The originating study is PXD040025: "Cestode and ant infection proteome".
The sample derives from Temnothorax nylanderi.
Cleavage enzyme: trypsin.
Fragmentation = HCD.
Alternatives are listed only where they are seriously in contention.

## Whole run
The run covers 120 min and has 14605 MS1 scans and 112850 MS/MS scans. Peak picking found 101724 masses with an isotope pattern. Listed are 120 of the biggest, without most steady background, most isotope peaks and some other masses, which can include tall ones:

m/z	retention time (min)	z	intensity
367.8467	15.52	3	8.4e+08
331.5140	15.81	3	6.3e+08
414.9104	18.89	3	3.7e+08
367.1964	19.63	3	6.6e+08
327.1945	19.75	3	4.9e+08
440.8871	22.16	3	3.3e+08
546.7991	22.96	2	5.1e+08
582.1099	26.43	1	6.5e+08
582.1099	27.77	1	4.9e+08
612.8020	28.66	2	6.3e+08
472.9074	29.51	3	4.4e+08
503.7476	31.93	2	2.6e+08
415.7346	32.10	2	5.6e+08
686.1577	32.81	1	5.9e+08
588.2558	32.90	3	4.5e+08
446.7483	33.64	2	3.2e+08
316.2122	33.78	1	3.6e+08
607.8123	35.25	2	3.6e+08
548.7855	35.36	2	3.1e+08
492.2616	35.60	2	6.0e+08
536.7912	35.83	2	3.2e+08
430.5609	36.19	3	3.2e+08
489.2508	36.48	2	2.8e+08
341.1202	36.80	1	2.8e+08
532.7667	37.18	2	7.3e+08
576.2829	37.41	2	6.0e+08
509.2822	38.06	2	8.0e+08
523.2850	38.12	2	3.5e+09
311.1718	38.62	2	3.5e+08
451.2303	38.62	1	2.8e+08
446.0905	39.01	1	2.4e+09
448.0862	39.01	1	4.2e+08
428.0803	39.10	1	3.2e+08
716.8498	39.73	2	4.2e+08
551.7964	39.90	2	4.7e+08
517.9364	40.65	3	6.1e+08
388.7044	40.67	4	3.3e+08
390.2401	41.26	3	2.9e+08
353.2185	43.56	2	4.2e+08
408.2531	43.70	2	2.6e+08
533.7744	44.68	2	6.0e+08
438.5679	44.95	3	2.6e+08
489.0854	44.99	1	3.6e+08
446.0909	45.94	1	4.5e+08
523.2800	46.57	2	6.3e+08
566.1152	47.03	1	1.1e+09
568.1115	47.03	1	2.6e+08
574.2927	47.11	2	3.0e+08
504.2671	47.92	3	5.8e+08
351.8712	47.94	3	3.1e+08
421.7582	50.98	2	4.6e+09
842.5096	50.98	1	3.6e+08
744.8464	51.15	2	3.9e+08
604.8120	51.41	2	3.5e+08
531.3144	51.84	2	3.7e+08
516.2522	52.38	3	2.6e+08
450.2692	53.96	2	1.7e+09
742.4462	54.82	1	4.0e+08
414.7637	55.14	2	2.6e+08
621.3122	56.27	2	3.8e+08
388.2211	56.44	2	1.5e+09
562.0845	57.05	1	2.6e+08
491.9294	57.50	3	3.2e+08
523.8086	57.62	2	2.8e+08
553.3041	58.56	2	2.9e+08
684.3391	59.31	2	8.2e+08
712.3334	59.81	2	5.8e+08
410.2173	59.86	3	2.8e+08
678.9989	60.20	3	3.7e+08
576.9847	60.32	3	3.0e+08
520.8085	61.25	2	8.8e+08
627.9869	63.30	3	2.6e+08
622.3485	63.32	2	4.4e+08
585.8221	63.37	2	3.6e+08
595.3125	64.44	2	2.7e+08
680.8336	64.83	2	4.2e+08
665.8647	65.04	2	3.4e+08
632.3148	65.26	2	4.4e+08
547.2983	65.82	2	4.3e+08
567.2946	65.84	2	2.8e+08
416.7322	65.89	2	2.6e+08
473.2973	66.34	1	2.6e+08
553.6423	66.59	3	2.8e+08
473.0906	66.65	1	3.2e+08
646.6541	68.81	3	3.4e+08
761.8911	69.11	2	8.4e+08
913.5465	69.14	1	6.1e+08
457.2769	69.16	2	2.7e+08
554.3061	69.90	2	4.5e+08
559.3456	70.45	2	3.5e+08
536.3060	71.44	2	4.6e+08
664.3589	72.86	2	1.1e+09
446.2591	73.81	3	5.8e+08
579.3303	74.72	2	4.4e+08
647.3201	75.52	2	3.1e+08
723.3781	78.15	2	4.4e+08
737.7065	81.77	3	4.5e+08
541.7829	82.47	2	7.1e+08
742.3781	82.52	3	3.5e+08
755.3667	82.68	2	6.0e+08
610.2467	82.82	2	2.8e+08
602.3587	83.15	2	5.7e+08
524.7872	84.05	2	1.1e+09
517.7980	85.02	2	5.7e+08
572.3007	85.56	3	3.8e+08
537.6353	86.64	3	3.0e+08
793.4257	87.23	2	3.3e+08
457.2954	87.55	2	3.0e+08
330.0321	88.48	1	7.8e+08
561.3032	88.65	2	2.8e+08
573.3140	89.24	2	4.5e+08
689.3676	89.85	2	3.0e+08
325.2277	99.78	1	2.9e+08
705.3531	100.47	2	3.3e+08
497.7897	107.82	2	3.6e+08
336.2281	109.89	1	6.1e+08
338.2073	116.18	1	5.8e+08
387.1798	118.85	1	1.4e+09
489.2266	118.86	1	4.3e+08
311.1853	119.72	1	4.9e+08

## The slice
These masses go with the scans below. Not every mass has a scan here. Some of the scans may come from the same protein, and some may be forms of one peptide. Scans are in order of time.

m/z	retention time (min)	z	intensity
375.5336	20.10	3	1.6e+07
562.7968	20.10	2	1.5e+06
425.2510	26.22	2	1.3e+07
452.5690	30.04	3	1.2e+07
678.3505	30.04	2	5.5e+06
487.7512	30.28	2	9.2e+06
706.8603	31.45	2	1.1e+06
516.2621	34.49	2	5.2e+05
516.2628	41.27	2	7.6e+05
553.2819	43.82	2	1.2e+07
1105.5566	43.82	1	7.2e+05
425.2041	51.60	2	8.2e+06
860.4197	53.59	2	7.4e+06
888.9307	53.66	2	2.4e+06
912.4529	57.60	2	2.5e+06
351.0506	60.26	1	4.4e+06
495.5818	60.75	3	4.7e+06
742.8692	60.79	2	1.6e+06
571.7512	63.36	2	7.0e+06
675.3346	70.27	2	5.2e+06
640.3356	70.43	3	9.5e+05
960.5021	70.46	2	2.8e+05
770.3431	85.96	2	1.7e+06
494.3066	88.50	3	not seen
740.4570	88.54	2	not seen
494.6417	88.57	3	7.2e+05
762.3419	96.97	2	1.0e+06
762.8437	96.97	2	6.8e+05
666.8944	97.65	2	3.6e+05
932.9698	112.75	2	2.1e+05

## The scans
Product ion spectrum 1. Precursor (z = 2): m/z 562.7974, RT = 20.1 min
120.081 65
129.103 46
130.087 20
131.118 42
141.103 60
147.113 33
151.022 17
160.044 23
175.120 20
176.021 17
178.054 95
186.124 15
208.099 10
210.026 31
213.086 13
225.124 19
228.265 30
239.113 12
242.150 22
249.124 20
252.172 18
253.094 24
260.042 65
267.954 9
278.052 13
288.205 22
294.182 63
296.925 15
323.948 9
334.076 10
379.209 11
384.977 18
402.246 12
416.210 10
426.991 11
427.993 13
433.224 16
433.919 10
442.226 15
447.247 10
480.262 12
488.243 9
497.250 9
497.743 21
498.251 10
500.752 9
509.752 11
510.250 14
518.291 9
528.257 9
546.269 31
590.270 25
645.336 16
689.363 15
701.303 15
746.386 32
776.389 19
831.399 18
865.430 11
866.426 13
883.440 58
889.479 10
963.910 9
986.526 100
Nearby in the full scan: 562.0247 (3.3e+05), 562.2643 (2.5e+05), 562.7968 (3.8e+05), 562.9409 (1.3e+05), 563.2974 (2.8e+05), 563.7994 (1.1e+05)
Putative peptide: IQHTVHDFK
Certainty: 0.99
Source protein: Isocitrate dehydrogenase [NADP] (LOC112468056, A0A6J1RJI1, Temnothorax curvispinosus)
Assignments: 120.081 = F immonium, 129.103 = y(1)-H2O, 130.087 = y(1)-NH3, 147.113 = y(1), 225.124 = b(2)-NH3, 242.150 = b(2), 294.182 = y(2), 379.209 = b(3), 416.210 = b(7) 2+, 433.224 = y(7)-H2O 2+, 442.226 = y(7) 2+, 480.262 = b(4), 497.250 = y(8)-H2O 2+, 497.743 = y(8)-NH3 2+, 528.257 = y(4)-H2O, 546.269 = y(4), 645.336 = y(5), 746.386 = y(6), 865.430 = y(7)-H2O, 866.426 = y(7)-NH3, 883.440 = y(7)

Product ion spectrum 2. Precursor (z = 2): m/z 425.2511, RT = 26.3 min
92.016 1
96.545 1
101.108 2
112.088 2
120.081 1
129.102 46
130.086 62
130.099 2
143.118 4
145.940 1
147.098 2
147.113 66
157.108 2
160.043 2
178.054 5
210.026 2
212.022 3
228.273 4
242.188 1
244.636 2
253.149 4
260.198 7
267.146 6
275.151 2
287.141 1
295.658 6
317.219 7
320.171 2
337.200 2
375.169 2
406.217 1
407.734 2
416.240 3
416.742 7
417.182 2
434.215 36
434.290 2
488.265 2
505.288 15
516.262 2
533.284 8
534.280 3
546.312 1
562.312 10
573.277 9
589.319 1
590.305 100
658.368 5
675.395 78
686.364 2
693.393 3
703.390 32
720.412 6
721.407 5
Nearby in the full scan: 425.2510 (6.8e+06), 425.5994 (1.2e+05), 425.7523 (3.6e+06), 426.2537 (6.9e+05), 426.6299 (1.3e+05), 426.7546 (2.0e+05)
Putative peptide: RYNVGIK
Certainty: 0.99
Source protein: Isocitrate dehydrogenase [NADP] (LOC112468056, A0A6J1RJI1, Temnothorax curvispinosus)
Assignments: 101.108 = K immonium, 112.088 = R-NH3 immonium, 129.102 = y(1)-H2O, 130.086 = y(1)-NH3, 147.113 = y(1), 242.188 = y(2)-H2O, 260.198 = y(2), 267.146 = b(4) 2+, 287.141 = b(5)-NH3 2+, 295.658 = b(5) 2+, 317.219 = y(3), 320.171 = b(2), 406.217 = a(3), 416.742 = p-NH3 2+, 434.215 = b(3), 505.288 = a(4), 516.262 = b(4)-NH3, 533.284 = b(4), 562.312 = a(5), 573.277 = b(5)-NH3, 590.305 = b(5), 675.395 = a(6), 686.364 = b(6)-NH3, 693.393 = y(6), 703.390 = b(6)

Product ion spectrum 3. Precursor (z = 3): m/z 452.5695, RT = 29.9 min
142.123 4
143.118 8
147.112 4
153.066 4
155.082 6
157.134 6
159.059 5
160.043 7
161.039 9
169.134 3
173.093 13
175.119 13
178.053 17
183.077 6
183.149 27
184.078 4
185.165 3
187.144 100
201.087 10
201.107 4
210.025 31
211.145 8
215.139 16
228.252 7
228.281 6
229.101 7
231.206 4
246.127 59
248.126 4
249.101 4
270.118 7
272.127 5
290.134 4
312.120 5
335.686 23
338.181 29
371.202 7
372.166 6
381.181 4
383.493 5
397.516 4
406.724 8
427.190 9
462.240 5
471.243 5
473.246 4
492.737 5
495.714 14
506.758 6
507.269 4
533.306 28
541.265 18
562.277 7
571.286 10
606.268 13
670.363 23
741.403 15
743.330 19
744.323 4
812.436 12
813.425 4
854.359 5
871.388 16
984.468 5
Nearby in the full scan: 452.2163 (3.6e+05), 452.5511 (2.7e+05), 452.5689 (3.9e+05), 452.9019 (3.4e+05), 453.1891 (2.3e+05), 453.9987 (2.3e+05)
Putative peptide: TIEAEAAHGTVTR
Certainty: 0.99
Source protein: Isocitrate dehydrogenase [NADP] (LOC112468056, A0A6J1RJI1, Temnothorax curvispinosus)
Assignments: 175.119 = y(1), 187.144 = a(2), 215.139 = b(2), 272.127 = internal AEA, 335.686 = y(6) 2+, 371.202 = y(7) 2+, 406.724 = y(8) 2+, 462.240 = y(9)-H2O 2+, 471.243 = y(9) 2+, 506.758 = y(10) 2+, 533.306 = y(5), 562.277 = y(11)-H2O 2+, 571.286 = y(11) 2+, 670.363 = y(6), 741.403 = y(7), 812.436 = y(8)

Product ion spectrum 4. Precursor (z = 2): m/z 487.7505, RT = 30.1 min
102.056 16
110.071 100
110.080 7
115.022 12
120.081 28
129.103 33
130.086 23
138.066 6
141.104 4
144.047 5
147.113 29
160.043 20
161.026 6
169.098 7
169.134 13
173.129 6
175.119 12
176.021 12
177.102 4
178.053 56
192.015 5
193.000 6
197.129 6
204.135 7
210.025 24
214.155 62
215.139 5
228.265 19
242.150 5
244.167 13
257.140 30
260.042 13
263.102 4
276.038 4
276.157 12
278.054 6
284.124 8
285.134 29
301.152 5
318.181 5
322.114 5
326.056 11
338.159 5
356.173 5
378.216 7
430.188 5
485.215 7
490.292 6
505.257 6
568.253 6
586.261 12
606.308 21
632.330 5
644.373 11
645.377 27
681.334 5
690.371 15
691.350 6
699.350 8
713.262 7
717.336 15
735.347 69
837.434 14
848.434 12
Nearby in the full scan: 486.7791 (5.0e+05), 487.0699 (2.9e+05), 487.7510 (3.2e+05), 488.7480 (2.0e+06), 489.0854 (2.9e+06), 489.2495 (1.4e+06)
Putative peptide: HFAETLEK
Certainty: 0.99
Source protein: Isocitrate dehydrogenase [NADP] (LOC112468056, A0A6J1RJI1, Temnothorax curvispinosus)
Assignments: 102.056 = E immonium, 110.071 = H immonium, 120.081 = F immonium, 129.103 = y(1)-H2O, 130.086 = y(1)-NH3, 147.113 = y(1), 257.140 = a(2), 276.157 = y(2), 285.134 = b(2), 338.159 = b(3)-H2O, 356.173 = b(3), 485.215 = b(4), 490.292 = y(4), 568.253 = b(5)-H2O, 586.261 = b(5), 681.334 = b(6)-H2O, 690.371 = y(6), 699.350 = b(6), 837.434 = y(7)

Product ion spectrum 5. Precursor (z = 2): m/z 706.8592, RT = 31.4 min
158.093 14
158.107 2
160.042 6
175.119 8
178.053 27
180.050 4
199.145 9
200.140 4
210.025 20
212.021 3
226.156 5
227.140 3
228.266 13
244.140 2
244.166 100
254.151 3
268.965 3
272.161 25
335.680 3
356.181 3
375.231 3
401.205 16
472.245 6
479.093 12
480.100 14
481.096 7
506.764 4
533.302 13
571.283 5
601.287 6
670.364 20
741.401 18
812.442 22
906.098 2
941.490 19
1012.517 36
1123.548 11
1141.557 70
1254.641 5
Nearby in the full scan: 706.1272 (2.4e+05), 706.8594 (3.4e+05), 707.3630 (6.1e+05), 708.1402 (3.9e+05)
Compared with scan 3, this peptide measures about 57.02 Da heavier. Recurring here: scan 3's y(1), y(5), y(6), y(6) 2+, y(7), y(8), y(10) 2+ and y(11) 2+. Moved by the same mass: that scan's b(2) to 272.161.
Putative peptide: [Carbamidomethyl]-TIEAEAAHGTVTR
Certainty: 0.75
Source protein: Isocitrate dehydrogenase [NADP] (LOC112468056, A0A6J1RJI1, Temnothorax curvispinosus), if the peptide is right
Assignments: 158.093 = y(1)-NH3, 175.119 = y(1), 244.166 = a(2), 254.151 = b(2)-H2O, 272.161 = b(2), 335.680 = y(6) 2+, 375.231 = y(3), 401.205 = b(3), 472.245 = b(4), 506.764 = y(10) 2+, 533.302 = y(5), 571.283 = y(11) 2+, 601.287 = b(5), 670.364 = y(6), 741.401 = y(7), 812.442 = y(8), 941.490 = y(9), 1012.517 = y(10), 1123.548 = y(11)-H2O, 1141.557 = y(11), 1254.641 = y(12)

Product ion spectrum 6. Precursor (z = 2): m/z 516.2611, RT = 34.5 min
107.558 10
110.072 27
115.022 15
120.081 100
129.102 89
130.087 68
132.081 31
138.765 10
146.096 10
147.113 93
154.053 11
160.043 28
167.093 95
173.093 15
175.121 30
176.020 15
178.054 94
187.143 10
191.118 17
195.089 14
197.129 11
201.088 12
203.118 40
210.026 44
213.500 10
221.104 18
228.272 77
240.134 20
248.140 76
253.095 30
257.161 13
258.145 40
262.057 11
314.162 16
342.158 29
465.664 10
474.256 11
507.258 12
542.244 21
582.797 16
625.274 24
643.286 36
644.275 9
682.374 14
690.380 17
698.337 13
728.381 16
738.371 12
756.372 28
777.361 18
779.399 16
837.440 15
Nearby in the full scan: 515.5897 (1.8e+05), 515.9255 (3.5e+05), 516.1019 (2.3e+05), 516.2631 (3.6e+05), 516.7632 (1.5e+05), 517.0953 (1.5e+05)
Against scan 4, the neutral mass is about 57.02 Da heavier. Recurring here: that scan's y(1) and y(7). Moved by the same mass: that scan's b(2) to 342.158, b(4) to 542.244, b(5) to 643.286, b(6) to 756.372.
Putative peptide: H[Carbamidomethyl]FAETLEK
Certainty: 0.65
Competing matches: [Carbamidomethyl]-HFAETLEK (prob. 0.25)
Source protein: Isocitrate dehydrogenase [NADP] (LOC112468056, A0A6J1RJI1, Temnothorax curvispinosus)
Assignments (top candidate): 110.072 = H immonium, 120.081 = F immonium, 129.102 = y(1)-H2O, 130.087 = y(1)-NH3, 147.113 = y(1), 167.093 = a(1), 173.093 = internal AE-CO, 201.088 = internal AE, 258.145 = y(2)-H2O, 314.162 = a(2), 342.158 = b(2), 507.258 = p-H2O 2+, 542.244 = b(4), 625.274 = b(5)-H2O, 643.286 = b(5), 728.381 = a(6), 756.372 = b(6), 837.440 = y(7)

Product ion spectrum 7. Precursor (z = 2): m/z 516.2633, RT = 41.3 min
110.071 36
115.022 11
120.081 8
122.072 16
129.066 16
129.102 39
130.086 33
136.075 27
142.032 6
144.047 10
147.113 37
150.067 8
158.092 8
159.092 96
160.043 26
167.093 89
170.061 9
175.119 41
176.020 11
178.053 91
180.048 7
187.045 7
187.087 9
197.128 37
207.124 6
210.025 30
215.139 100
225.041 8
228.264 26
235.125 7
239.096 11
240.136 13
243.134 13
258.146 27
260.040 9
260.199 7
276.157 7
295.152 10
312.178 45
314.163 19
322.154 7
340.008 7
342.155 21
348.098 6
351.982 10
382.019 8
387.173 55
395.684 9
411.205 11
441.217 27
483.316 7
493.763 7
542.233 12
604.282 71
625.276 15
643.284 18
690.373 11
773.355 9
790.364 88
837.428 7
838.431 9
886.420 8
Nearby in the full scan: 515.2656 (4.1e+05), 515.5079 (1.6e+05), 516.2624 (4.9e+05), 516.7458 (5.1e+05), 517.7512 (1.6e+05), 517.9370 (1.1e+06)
Compared with scan 4, the neutral mass is about 57.03 Da heavier. Recurring here: that scan's y(1), y(2), y(6) and y(7). Moved by the same mass: that scan's b(2) to 342.155, b(4) to 542.233, b(5) to 643.284.
Putative peptide: H[Carbamidomethyl]FAETLEK
Certainty: 0.70
Competing matches: [Carbamidomethyl]-HFAETLEK (prob. 0.15)
Source protein: Isocitrate dehydrogenase [NADP] (LOC112468056, A0A6J1RJI1, Temnothorax curvispinosus)
Assignments (top candidate): 110.071 = H immonium, 120.081 = F immonium, 129.102 = y(1)-H2O, 130.086 = y(1)-NH3, 147.113 = y(1), 167.093 = a(1), 258.146 = y(2)-H2O, 276.157 = y(2), 314.163 = a(2), 342.155 = b(2), 542.233 = b(4), 625.276 = b(5)-H2O, 643.284 = b(5), 690.373 = y(6), 837.428 = y(7)

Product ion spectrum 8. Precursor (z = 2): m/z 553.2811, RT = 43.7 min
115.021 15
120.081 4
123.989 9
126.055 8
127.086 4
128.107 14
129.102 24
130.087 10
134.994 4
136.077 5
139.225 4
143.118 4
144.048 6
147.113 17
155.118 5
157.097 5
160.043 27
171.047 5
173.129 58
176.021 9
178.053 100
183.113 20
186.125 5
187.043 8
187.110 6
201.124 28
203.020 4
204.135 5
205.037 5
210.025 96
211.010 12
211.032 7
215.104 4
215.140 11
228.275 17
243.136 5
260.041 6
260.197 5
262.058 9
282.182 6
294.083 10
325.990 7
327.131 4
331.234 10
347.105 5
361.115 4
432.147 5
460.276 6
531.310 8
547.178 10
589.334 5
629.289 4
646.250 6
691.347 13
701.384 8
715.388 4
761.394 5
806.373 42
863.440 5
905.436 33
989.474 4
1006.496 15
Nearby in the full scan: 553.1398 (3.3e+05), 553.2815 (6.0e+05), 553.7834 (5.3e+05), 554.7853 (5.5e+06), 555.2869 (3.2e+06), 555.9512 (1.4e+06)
Putative peptide: VTVDC[Carbamidomethyl]AEAIK
Certainty: 0.99
Source protein: Isocitrate dehydrogenase [NADP] (LOC112468056, A0A6J1RJI1, Temnothorax curvispinosus)
Assignments: 129.102 = y(1)-H2O, 130.087 = y(1)-NH3, 147.113 = y(1), 173.129 = a(2), 183.113 = b(2)-H2O, 201.124 = b(2), 260.197 = y(2), 282.182 = b(3)-H2O, 331.234 = y(3), 347.105 = internal DC[Carbamidomethyl]A, 361.115 = internal C[Carbamidomethyl]AE, 460.276 = y(4), 531.310 = y(5), 691.347 = y(6), 806.373 = y(7), 905.436 = y(8), 1006.496 = y(9)

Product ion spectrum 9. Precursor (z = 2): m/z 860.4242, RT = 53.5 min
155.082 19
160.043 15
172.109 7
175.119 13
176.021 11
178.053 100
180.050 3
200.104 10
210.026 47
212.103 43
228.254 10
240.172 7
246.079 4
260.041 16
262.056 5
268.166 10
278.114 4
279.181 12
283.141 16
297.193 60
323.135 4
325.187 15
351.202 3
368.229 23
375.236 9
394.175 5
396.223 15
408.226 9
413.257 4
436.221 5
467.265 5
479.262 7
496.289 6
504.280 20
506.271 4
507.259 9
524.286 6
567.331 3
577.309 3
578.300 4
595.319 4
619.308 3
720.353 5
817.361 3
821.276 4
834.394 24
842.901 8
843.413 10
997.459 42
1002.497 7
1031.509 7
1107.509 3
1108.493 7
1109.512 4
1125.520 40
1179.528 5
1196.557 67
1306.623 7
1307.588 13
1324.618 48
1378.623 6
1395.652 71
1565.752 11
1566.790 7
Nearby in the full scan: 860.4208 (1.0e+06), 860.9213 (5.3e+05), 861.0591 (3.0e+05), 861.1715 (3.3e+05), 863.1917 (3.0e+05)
Putative peptide: GPGIAQAQYNTDESIR
Certainty: 0.99
Source protein: Isocitrate dehydrogenase [NADP] (LOC112468056, A0A6J1RJI1, Temnothorax curvispinosus)
Assignments: 155.082 = b(2), 172.109 = internal AQ-CO, 175.119 = y(1), 200.104 = internal AQ, 212.103 = b(3), 268.166 = internal PGI, 278.114 = internal YN, 297.193 = a(4), 325.187 = b(4), 368.229 = a(5), 375.236 = y(3), 396.223 = b(5), 467.265 = internal PGIAQ, 496.289 = a(6), 504.280 = y(4), 506.271 = b(6)-H2O, 507.259 = b(6)-NH3, 524.286 = b(6), 577.309 = b(7)-H2O, 578.300 = b(7)-NH3, 595.319 = b(7), 619.308 = y(5), 720.353 = y(6), 817.361 = y(7)-NH3, 834.394 = y(7), 997.459 = y(8), 1107.509 = y(9)-H2O, 1108.493 = y(9)-NH3, 1125.520 = y(9), 1179.528 = y(10)-NH3, 1196.557 = y(10), 1307.588 = y(11)-NH3, 1324.618 = y(11), 1378.623 = y(12)-NH3, 1395.652 = y(12), 1565.752 = y(14)

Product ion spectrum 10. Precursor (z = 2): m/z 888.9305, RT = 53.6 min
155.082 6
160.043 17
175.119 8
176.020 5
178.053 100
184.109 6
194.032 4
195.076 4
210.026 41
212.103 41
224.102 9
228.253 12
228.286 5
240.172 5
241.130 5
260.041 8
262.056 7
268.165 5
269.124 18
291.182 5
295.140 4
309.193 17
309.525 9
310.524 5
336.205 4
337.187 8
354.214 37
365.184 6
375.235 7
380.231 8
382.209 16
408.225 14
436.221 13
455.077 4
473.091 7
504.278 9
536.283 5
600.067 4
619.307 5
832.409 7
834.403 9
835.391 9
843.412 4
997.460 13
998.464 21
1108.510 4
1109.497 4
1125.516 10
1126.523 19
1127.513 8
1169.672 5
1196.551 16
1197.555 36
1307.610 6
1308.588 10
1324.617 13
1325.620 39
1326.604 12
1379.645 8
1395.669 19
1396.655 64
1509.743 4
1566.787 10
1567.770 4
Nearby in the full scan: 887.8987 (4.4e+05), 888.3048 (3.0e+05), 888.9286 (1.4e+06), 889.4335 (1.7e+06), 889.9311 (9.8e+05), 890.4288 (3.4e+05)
Putative peptide: [Carbamidomethyl]-GPGIAQAQYNTDESIR
Certainty: 0.45
Source protein: Isocitrate dehydrogenase [NADP] (LOC112468056, A0A6J1RJI1, Temnothorax curvispinosus), if the peptide is right
Assignments: 175.119 = y(1), 184.109 = a(2), 212.103 = b(2), 241.130 = a(3), 268.165 = internal PGI, 269.124 = b(3), 354.214 = a(4), 375.235 = y(3), 382.209 = b(4), 504.278 = y(4), 619.307 = y(5), 834.403 = y(7), 997.460 = y(8), 1125.516 = y(9), 1196.551 = y(10), 1324.617 = y(11)

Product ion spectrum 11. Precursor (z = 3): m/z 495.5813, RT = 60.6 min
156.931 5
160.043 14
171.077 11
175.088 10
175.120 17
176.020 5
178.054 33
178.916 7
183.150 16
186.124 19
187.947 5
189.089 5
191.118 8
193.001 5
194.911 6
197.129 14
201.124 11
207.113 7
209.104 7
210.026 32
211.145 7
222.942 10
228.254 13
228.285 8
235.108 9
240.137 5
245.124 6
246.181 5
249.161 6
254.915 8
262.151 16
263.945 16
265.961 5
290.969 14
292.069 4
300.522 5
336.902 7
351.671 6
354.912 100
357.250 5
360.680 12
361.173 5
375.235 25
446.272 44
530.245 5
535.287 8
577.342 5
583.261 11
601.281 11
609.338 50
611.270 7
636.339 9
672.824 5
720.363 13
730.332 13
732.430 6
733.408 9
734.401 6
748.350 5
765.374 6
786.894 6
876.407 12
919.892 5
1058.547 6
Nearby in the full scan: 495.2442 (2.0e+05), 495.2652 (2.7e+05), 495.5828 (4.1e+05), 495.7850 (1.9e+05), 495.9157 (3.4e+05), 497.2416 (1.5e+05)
Putative peptide: AFAHSSFQYALSR
Certainty: 0.99
Source protein: Isocitrate dehydrogenase [NADP] (LOC112468056, A0A6J1RJI1, Temnothorax curvispinosus)
Assignments: 175.120 = y(1), 191.118 = a(2), 245.124 = y(2)-NH3, 262.151 = y(2), 360.680 = y(6)-NH3 2+, 375.235 = y(3), 446.272 = y(4), 583.261 = b(6)-H2O, 601.281 = b(6), 609.338 = y(5), 720.363 = y(6)-NH3, 730.332 = b(7)-H2O, 748.350 = b(7), 876.407 = b(8), 1058.547 = y(9)

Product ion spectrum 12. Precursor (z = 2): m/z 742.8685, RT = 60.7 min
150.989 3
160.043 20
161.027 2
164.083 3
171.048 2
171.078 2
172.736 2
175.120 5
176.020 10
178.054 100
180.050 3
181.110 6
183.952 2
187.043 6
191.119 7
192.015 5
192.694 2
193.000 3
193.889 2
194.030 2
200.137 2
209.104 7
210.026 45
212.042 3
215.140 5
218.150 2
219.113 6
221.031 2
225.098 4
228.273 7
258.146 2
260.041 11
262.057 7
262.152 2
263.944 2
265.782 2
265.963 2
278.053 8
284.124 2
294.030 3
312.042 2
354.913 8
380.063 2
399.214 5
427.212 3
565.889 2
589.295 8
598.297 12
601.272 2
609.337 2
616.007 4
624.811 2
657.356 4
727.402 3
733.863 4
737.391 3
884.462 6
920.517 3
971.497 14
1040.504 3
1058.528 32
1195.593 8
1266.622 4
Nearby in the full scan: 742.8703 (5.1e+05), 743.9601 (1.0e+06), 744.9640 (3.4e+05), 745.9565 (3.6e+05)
The same neutral mass as scan 11, at another charge and at about the same time. The peaks in common include scan 11's b(6), y(1), y(2), y(5) and y(9).
Putative peptide: AFAHSSFQYALSR
Certainty: 0.99
Source protein: Isocitrate dehydrogenase [NADP] (LOC112468056, A0A6J1RJI1, Temnothorax curvispinosus)
Assignments: 175.120 = y(1), 191.119 = a(2), 219.113 = b(2), 262.152 = y(2), 399.214 = a(4), 427.212 = b(4), 589.295 = y(10)-H2O 2+, 598.297 = y(10) 2+, 601.272 = b(6), 609.337 = y(5), 624.811 = y(11)-H2O 2+, 733.863 = p-H2O 2+, 737.391 = y(6), 884.462 = y(7), 971.497 = y(8), 1040.504 = y(9)-H2O, 1058.528 = y(9), 1195.593 = y(10), 1266.622 = y(11)

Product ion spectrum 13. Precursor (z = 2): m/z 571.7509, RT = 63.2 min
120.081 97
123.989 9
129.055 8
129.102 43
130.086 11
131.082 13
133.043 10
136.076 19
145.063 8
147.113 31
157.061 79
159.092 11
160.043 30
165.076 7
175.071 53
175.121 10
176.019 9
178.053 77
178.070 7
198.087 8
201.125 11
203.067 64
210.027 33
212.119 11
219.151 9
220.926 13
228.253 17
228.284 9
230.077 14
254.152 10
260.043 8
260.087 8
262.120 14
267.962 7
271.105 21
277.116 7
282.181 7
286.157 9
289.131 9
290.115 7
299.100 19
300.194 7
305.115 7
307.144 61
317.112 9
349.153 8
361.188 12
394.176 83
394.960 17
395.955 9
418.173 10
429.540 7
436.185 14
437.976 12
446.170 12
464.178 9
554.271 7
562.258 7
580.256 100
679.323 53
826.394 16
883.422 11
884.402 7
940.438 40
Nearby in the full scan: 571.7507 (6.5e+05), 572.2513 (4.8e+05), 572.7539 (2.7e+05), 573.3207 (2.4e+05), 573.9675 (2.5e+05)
Putative peptide: SDGGFVWSC[Carbamidomethyl]K
Certainty: 0.99
Source protein: Isocitrate dehydrogenase [NADP] (LOC112468056, A0A6J1RJI1, Temnothorax curvispinosus)
Assignments: 120.081 = F immonium, 129.102 = y(1)-H2O, 130.086 = y(1)-NH3, 133.043 = C(cam) immonium, 147.113 = y(1), 159.092 = W immonium, 175.071 = a(2), 203.067 = b(2), 230.077 = internal DGG, 260.087 = b(3), 262.120 = internal GGF, 286.157 = internal VW, 289.131 = y(2)-H2O, 290.115 = y(2)-NH3, 299.100 = b(4)-H2O, 307.144 = y(2), 317.112 = b(4), 361.188 = internal GGFV, 394.176 = y(3), 436.185 = a(5), 446.170 = b(5)-H2O, 464.178 = b(5), 580.256 = y(4), 679.323 = y(5), 826.394 = y(6), 883.422 = y(7), 940.438 = y(8)

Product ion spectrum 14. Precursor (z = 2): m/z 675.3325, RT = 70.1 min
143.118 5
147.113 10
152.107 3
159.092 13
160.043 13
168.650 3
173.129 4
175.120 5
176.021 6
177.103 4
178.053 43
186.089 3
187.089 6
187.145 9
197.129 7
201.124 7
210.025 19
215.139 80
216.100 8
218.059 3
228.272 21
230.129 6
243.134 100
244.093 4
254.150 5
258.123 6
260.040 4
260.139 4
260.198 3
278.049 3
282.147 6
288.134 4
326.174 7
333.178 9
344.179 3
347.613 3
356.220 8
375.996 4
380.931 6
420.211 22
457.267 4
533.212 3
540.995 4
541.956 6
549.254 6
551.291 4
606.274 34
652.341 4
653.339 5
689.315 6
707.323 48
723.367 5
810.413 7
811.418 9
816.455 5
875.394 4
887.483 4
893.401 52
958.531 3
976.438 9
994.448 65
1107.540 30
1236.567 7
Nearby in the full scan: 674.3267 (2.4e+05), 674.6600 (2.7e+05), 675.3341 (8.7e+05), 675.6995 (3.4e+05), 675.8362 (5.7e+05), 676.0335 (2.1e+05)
Putative peptide: LEITWTGESGEK
Certainty: 0.99
Source protein: Isocitrate dehydrogenase [NADP] (LOC112468056, A0A6J1RJI1, Temnothorax curvispinosus)
Assignments: 147.113 = y(1), 159.092 = W immonium, 215.139 = a(2), 243.134 = b(2), 260.139 = internal TW-CO, 288.134 = internal TW, 333.178 = y(3), 356.220 = b(3), 420.211 = y(4), 457.267 = b(4), 549.254 = y(5), 606.274 = y(6), 689.315 = y(7)-H2O, 707.323 = y(7), 875.394 = y(8)-H2O, 893.401 = y(8), 976.438 = y(9)-H2O, 994.448 = y(9), 1107.540 = y(10), 1236.567 = y(11)

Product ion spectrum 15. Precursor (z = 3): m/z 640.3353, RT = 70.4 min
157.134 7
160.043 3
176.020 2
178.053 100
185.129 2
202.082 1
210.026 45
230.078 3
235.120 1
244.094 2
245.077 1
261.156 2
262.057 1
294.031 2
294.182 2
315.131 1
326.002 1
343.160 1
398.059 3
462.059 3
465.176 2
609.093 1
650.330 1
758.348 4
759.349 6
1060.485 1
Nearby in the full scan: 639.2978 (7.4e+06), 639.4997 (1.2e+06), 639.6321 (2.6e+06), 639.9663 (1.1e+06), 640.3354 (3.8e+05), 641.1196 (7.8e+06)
Putative peptide: NDIAIAEHQLEEPVVNK
Certainty: 0.60
Source protein: Riboflavin kinase (LOC112458657, A0A6J1Q924, Temnothorax curvispinosus), if the peptide is right
Assignments: 202.082 = a(2), 230.078 = b(2), 261.156 = y(2), 343.160 = b(3)

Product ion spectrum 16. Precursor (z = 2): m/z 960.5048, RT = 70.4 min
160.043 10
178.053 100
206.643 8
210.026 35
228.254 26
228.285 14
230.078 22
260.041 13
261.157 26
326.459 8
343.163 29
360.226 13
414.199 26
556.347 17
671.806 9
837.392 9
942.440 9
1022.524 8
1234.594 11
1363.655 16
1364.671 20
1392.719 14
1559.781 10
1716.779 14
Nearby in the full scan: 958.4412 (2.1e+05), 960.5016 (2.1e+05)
Putative peptide: NDIAIAEHQLEEPVVNK as its M+1 isotope
Certainty: 0.99
Source protein: Riboflavin kinase (LOC112458657, A0A6J1Q924, Temnothorax curvispinosus)
Assignments: 230.078 = b(2), 261.157 = y(2), 343.163 = b(3), 360.226 = y(3), 414.199 = b(4), 556.347 = y(5), 1363.655 = b(12), 1392.719 = y(12), 1559.781 = b(14)

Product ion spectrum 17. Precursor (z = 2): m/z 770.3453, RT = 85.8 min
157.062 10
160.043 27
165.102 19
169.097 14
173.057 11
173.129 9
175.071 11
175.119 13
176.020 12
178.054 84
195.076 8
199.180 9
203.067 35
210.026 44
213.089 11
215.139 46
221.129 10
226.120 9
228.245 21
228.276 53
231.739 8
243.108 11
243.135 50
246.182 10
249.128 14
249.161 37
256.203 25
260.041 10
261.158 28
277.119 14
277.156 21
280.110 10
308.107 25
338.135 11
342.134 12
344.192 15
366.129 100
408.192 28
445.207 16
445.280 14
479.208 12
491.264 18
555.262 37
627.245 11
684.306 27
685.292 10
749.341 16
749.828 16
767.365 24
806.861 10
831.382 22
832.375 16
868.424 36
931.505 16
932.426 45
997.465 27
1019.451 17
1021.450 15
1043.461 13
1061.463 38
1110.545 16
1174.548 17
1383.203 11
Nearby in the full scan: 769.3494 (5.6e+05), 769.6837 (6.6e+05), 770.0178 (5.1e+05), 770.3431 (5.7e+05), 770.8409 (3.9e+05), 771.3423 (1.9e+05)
Putative peptide: SDYLETFEFM[Oxidation]NK
Certainty: 0.90
Source protein: Isocitrate dehydrogenase [NADP] (LOC112468056, A0A6J1RJI1, Temnothorax curvispinosus)
Assignments: 175.071 = a(2), 203.067 = b(2), 261.158 = y(2), 338.135 = a(3), 344.192 = y(3)-CH4SO, 366.129 = b(3), 408.192 = y(3), 479.208 = b(4), 491.264 = y(4)-CH4SO, 555.262 = y(4), 684.306 = y(5), 831.382 = y(6), 868.424 = y(7)-CH4SO, 932.426 = y(7), 997.465 = y(8)-CH4SO, 1043.461 = y(8)-H2O, 1061.463 = y(8), 1110.545 = y(9)-CH4SO, 1174.548 = y(9)

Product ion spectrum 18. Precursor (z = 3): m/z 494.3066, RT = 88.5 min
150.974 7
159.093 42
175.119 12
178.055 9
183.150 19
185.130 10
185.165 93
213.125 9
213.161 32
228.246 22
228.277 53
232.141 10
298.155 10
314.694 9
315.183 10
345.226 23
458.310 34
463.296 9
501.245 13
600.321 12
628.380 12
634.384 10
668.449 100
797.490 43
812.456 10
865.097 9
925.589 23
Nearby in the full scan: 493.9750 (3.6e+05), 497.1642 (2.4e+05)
Putative peptide: LVVGWKEPIIIGR as its M+1 isotope
Certainty: 0.99
Source protein: Isocitrate dehydrogenase [NADP] (LOC112468056, A0A6J1RJI1, Temnothorax curvispinosus)
Assignments: 159.093 = W immonium, 175.119 = y(1), 185.165 = a(2), 213.161 = b(2), 232.141 = y(2), 315.183 = internal WK, 345.226 = y(3), 458.310 = y(4), 463.296 = y(8) 2+, 501.245 = internal GWKE, 634.384 = y(11) 2+, 668.449 = y(6), 797.490 = y(7), 925.589 = y(8)

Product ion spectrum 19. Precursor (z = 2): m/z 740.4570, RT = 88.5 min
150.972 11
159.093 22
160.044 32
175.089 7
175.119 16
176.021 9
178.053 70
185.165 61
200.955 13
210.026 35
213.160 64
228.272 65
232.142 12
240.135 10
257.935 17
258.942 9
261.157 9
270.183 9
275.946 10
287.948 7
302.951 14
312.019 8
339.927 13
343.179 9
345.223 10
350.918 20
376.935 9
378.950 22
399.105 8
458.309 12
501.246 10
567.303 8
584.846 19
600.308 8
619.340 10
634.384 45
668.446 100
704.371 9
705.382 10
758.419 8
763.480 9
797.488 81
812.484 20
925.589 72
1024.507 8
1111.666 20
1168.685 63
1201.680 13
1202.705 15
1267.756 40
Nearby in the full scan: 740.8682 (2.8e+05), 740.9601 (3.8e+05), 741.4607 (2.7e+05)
Putative peptide: LVVGWKEPIIIGR
Certainty: 0.99
Source protein: Isocitrate dehydrogenase [NADP] (LOC112468056, A0A6J1RJI1, Temnothorax curvispinosus)
Assignments: 159.093 = W immonium, 175.119 = y(1), 185.165 = a(2), 213.160 = b(2), 232.142 = y(2), 343.179 = internal VGW, 345.223 = y(3), 458.309 = y(4), 501.246 = internal GWKE, 584.846 = y(10) 2+, 634.384 = y(11) 2+, 668.446 = y(6), 797.488 = y(7), 925.589 = y(8), 1111.666 = y(9), 1168.685 = y(10), 1267.756 = y(11)

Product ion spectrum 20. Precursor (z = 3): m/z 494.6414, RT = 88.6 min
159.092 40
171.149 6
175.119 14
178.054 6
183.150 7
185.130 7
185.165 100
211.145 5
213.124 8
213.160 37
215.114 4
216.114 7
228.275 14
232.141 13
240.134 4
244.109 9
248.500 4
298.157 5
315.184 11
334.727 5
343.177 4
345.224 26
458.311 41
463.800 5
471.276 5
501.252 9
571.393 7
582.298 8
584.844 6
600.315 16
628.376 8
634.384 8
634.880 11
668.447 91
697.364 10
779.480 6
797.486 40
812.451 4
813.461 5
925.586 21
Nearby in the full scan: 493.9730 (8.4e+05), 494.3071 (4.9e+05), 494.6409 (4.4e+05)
Putative peptide: LVVGWKEPIIIGR as its M+2 isotope
Certainty: 0.99
Source protein: Isocitrate dehydrogenase [NADP] (LOC112468056, A0A6J1RJI1, Temnothorax curvispinosus)
Assignments: 159.092 = W immonium, 175.119 = y(1), 183.150 = internal PI-CO, 185.165 = a(2), 211.145 = internal PI, 213.160 = b(2), 215.114 = y(2)-NH3, 216.114 = internal GW-CO, 232.141 = y(2), 244.109 = internal GW, 315.184 = internal WK, 334.727 = y(6) 2+, 343.177 = internal VGW, 345.224 = y(3), 458.311 = y(4), 471.276 = internal VGWK, 571.393 = y(5), 584.844 = y(10) 2+, 634.384 = y(11) 2+, 634.880 = y(11) 2+ isotope, 668.447 = y(6), 779.480 = y(7)-H2O, 797.486 = y(7), 925.586 = y(8)

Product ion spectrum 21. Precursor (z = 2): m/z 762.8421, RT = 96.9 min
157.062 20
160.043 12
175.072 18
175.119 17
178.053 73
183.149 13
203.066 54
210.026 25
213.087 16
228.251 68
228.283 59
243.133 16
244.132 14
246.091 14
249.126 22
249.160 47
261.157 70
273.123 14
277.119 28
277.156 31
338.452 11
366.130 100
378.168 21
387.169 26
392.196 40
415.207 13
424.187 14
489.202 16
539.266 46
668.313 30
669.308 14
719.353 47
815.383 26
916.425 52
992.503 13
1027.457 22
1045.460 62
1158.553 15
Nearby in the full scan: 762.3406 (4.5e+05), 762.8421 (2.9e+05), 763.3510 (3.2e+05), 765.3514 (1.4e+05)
Putative peptide: SDYLETFEFMNK as its M+1 isotope
Certainty: 0.99
Source protein: Isocitrate dehydrogenase [NADP] (LOC112468056, A0A6J1RJI1, Temnothorax curvispinosus)
Assignments: 175.072 = a(2), 203.066 = b(2), 243.133 = internal LE, 244.132 = y(2)-NH3, 246.091 = internal MN, 249.126 = internal TF, 249.160 = internal YL-CO, 261.157 = y(2), 277.119 = internal FE, 277.156 = internal YL, 366.130 = b(3), 378.168 = internal ETF, 392.196 = y(3), 424.187 = internal FEF, 539.266 = y(4), 668.313 = y(5), 815.383 = y(6), 916.425 = y(7), 1027.457 = y(8)-H2O, 1045.460 = y(8), 1158.553 = y(9)

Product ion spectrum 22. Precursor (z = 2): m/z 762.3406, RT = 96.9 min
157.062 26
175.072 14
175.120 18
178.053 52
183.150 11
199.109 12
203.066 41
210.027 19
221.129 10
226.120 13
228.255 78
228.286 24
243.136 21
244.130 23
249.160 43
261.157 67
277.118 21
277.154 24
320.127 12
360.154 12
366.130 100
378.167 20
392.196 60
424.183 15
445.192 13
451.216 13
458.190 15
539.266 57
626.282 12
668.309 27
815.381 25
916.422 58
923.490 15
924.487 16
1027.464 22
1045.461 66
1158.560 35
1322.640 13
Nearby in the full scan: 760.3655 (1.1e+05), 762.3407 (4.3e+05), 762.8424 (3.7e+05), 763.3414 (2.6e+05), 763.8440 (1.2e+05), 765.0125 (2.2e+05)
Compared with scan 17, the neutral mass is about 16.01 Da lighter. Shared peaks include that scan's b(2), b(3) and y(2). Moved by the same mass: that scan's y(4) to 539.266, y(5) to 668.309, y(6) to 815.381, y(7) to 916.422, y(8) to 1045.461.
Putative peptide: SDYLETFEFMNK
Certainty: 0.99
Source protein: Isocitrate dehydrogenase [NADP] (LOC112468056, A0A6J1RJI1, Temnothorax curvispinosus)
Assignments: 175.072 = a(2), 203.066 = b(2), 243.136 = internal LE, 244.130 = y(2)-NH3, 249.160 = internal YL-CO, 261.157 = y(2), 277.118 = internal FE, 277.154 = internal YL, 360.154 = internal ETF-H2O, 366.130 = b(3), 378.167 = internal ETF, 392.196 = y(3), 539.266 = y(4), 668.309 = y(5), 815.381 = y(6), 916.422 = y(7), 1027.464 = y(8)-H2O, 1045.461 = y(8), 1158.560 = y(9)

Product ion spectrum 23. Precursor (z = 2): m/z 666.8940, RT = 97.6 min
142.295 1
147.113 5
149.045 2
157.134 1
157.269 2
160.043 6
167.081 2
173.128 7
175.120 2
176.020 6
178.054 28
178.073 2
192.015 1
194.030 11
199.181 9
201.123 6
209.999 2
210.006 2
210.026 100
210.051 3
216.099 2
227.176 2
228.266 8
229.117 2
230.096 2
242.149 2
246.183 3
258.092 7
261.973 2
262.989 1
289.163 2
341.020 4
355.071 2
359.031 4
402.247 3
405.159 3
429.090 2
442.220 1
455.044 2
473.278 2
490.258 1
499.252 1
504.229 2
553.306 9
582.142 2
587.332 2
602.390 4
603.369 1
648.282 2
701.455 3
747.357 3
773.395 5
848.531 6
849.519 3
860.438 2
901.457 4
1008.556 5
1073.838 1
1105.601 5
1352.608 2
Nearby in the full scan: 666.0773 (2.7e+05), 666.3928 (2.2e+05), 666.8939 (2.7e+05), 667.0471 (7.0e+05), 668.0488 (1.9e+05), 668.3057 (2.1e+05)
Putative peptide: ILPC[Carbamidomethyl]FVSGVIVK as its M+1 isotope
Certainty: 0.99
Source protein: Riboflavin kinase (LOC112458657, A0A6J1Q924, Temnothorax curvispinosus)
Assignments: 147.113 = y(1), 199.181 = a(2), 227.176 = b(2), 246.183 = y(2), 553.306 = y(10) 2+, 602.390 = y(6), 701.455 = y(7), 848.531 = y(8), 1008.556 = y(9), 1105.601 = y(10)

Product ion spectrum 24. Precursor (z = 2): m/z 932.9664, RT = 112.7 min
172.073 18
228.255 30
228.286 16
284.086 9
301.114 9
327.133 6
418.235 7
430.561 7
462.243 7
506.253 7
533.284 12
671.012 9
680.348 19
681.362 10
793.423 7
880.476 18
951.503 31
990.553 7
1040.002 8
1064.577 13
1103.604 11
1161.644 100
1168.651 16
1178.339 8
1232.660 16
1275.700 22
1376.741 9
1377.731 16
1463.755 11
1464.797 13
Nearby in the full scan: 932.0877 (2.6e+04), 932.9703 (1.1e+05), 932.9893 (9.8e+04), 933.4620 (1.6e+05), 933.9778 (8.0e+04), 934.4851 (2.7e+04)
Putative peptide: GNETSTNPIASIFAWTR
Certainty: 0.99
Source protein: Isocitrate dehydrogenase [NADP] (LOC112468056, A0A6J1RJI1, Temnothorax curvispinosus)
Assignments: 172.073 = b(2), 284.086 = b(3)-NH3, 301.114 = b(3), 462.243 = y(3), 533.284 = y(4), 680.348 = y(5), 793.423 = y(6), 880.476 = y(7), 951.503 = y(8), 1064.577 = y(9), 1161.644 = y(10), 1275.700 = y(11), 1376.741 = y(12), 1463.755 = y(13)

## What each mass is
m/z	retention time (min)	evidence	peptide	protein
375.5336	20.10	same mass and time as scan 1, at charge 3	IQHTVHDFK	Isocitrate dehydrogenase [NADP] (A0A6J1RJI1)
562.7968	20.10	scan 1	IQHTVHDFK	Isocitrate dehydrogenase [NADP] (A0A6J1RJI1)
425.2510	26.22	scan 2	RYNVGIK	Isocitrate dehydrogenase [NADP] (A0A6J1RJI1)
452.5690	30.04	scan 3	TIEAEAAHGTVTR	Isocitrate dehydrogenase [NADP] (A0A6J1RJI1)
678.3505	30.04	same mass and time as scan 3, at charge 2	TIEAEAAHGTVTR	Isocitrate dehydrogenase [NADP] (A0A6J1RJI1)
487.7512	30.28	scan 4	HFAETLEK	Isocitrate dehydrogenase [NADP] (A0A6J1RJI1)
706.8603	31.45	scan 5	[Carbamidomethyl]-TIEAEAAHGTVTR (uncertain)	Isocitrate dehydrogenase [NADP] (A0A6J1RJI1), if the peptide is right
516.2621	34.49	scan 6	H[Carbamidomethyl]FAETLEK (site uncertain)	Isocitrate dehydrogenase [NADP] (A0A6J1RJI1)
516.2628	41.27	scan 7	H[Carbamidomethyl]FAETLEK (site uncertain)	Isocitrate dehydrogenase [NADP] (A0A6J1RJI1)
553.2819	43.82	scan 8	VTVDC[Carbamidomethyl]AEAIK	Isocitrate dehydrogenase [NADP] (A0A6J1RJI1)
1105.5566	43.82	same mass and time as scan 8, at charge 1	VTVDC[Carbamidomethyl]AEAIK	Isocitrate dehydrogenase [NADP] (A0A6J1RJI1)
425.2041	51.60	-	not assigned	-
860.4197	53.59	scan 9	GPGIAQAQYNTDESIR	Isocitrate dehydrogenase [NADP] (A0A6J1RJI1)
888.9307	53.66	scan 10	[Carbamidomethyl]-GPGIAQAQYNTDESIR (only a guess)	Isocitrate dehydrogenase [NADP] (A0A6J1RJI1), if the peptide is right
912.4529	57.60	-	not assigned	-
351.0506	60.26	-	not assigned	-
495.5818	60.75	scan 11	AFAHSSFQYALSR	Isocitrate dehydrogenase [NADP] (A0A6J1RJI1)
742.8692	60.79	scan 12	AFAHSSFQYALSR	Isocitrate dehydrogenase [NADP] (A0A6J1RJI1)
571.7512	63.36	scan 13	SDGGFVWSC[Carbamidomethyl]K	Isocitrate dehydrogenase [NADP] (A0A6J1RJI1)
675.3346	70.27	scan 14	LEITWTGESGEK	Isocitrate dehydrogenase [NADP] (A0A6J1RJI1)
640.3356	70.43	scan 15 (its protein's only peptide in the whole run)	NDIAIAEHQLEEPVVNK (uncertain)	Riboflavin kinase (A0A6J1Q924), if the peptide is right (rests on one peptide)
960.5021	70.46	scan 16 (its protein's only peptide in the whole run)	NDIAIAEHQLEEPVVNK as its M+1 isotope	Riboflavin kinase (A0A6J1Q924) (rests on one peptide)
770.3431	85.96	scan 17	SDYLETFEFM[Oxidation]NK	Isocitrate dehydrogenase [NADP] (A0A6J1RJI1)
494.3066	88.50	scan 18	LVVGWKEPIIIGR as its M+1 isotope	Isocitrate dehydrogenase [NADP] (A0A6J1RJI1)
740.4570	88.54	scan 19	LVVGWKEPIIIGR	Isocitrate dehydrogenase [NADP] (A0A6J1RJI1)
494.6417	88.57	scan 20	LVVGWKEPIIIGR as its M+2 isotope	Isocitrate dehydrogenase [NADP] (A0A6J1RJI1)
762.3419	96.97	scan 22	SDYLETFEFMNK	Isocitrate dehydrogenase [NADP] (A0A6J1RJI1)
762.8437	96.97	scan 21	SDYLETFEFMNK as its M+1 isotope	Isocitrate dehydrogenase [NADP] (A0A6J1RJI1)
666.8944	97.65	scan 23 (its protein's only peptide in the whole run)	ILPC[Carbamidomethyl]FVSGVIVK as its M+1 isotope	Riboflavin kinase (A0A6J1Q924) (rests on one peptide)
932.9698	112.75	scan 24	GNETSTNPIASIFAWTR	Isocitrate dehydrogenase [NADP] (A0A6J1RJI1)

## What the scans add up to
- Scans 1, 2, 3, 4, 6, 7, 8, 9, 11, 12, 13, 14, 17, 18, 19, 20, 21, 22 and 24: 12 peptides of Isocitrate dehydrogenase [NADP] (LOC112468056, A0A6J1RJI1, Temnothorax curvispinosus). These scans cover residues 124-140, 188-200, 220-269, 327-336, 368-380, 388-404, 420-427 and 455-466 of its 477 residues. Scans 5 and 10 may belong here too.
- Scans 16 and 23: 2 peptides of Riboflavin kinase (LOC112458657, A0A6J1Q924, Temnothorax curvispinosus). These scans cover residues 49-60 and 166-182 of its 196 residues. Scan 15 may belong here too.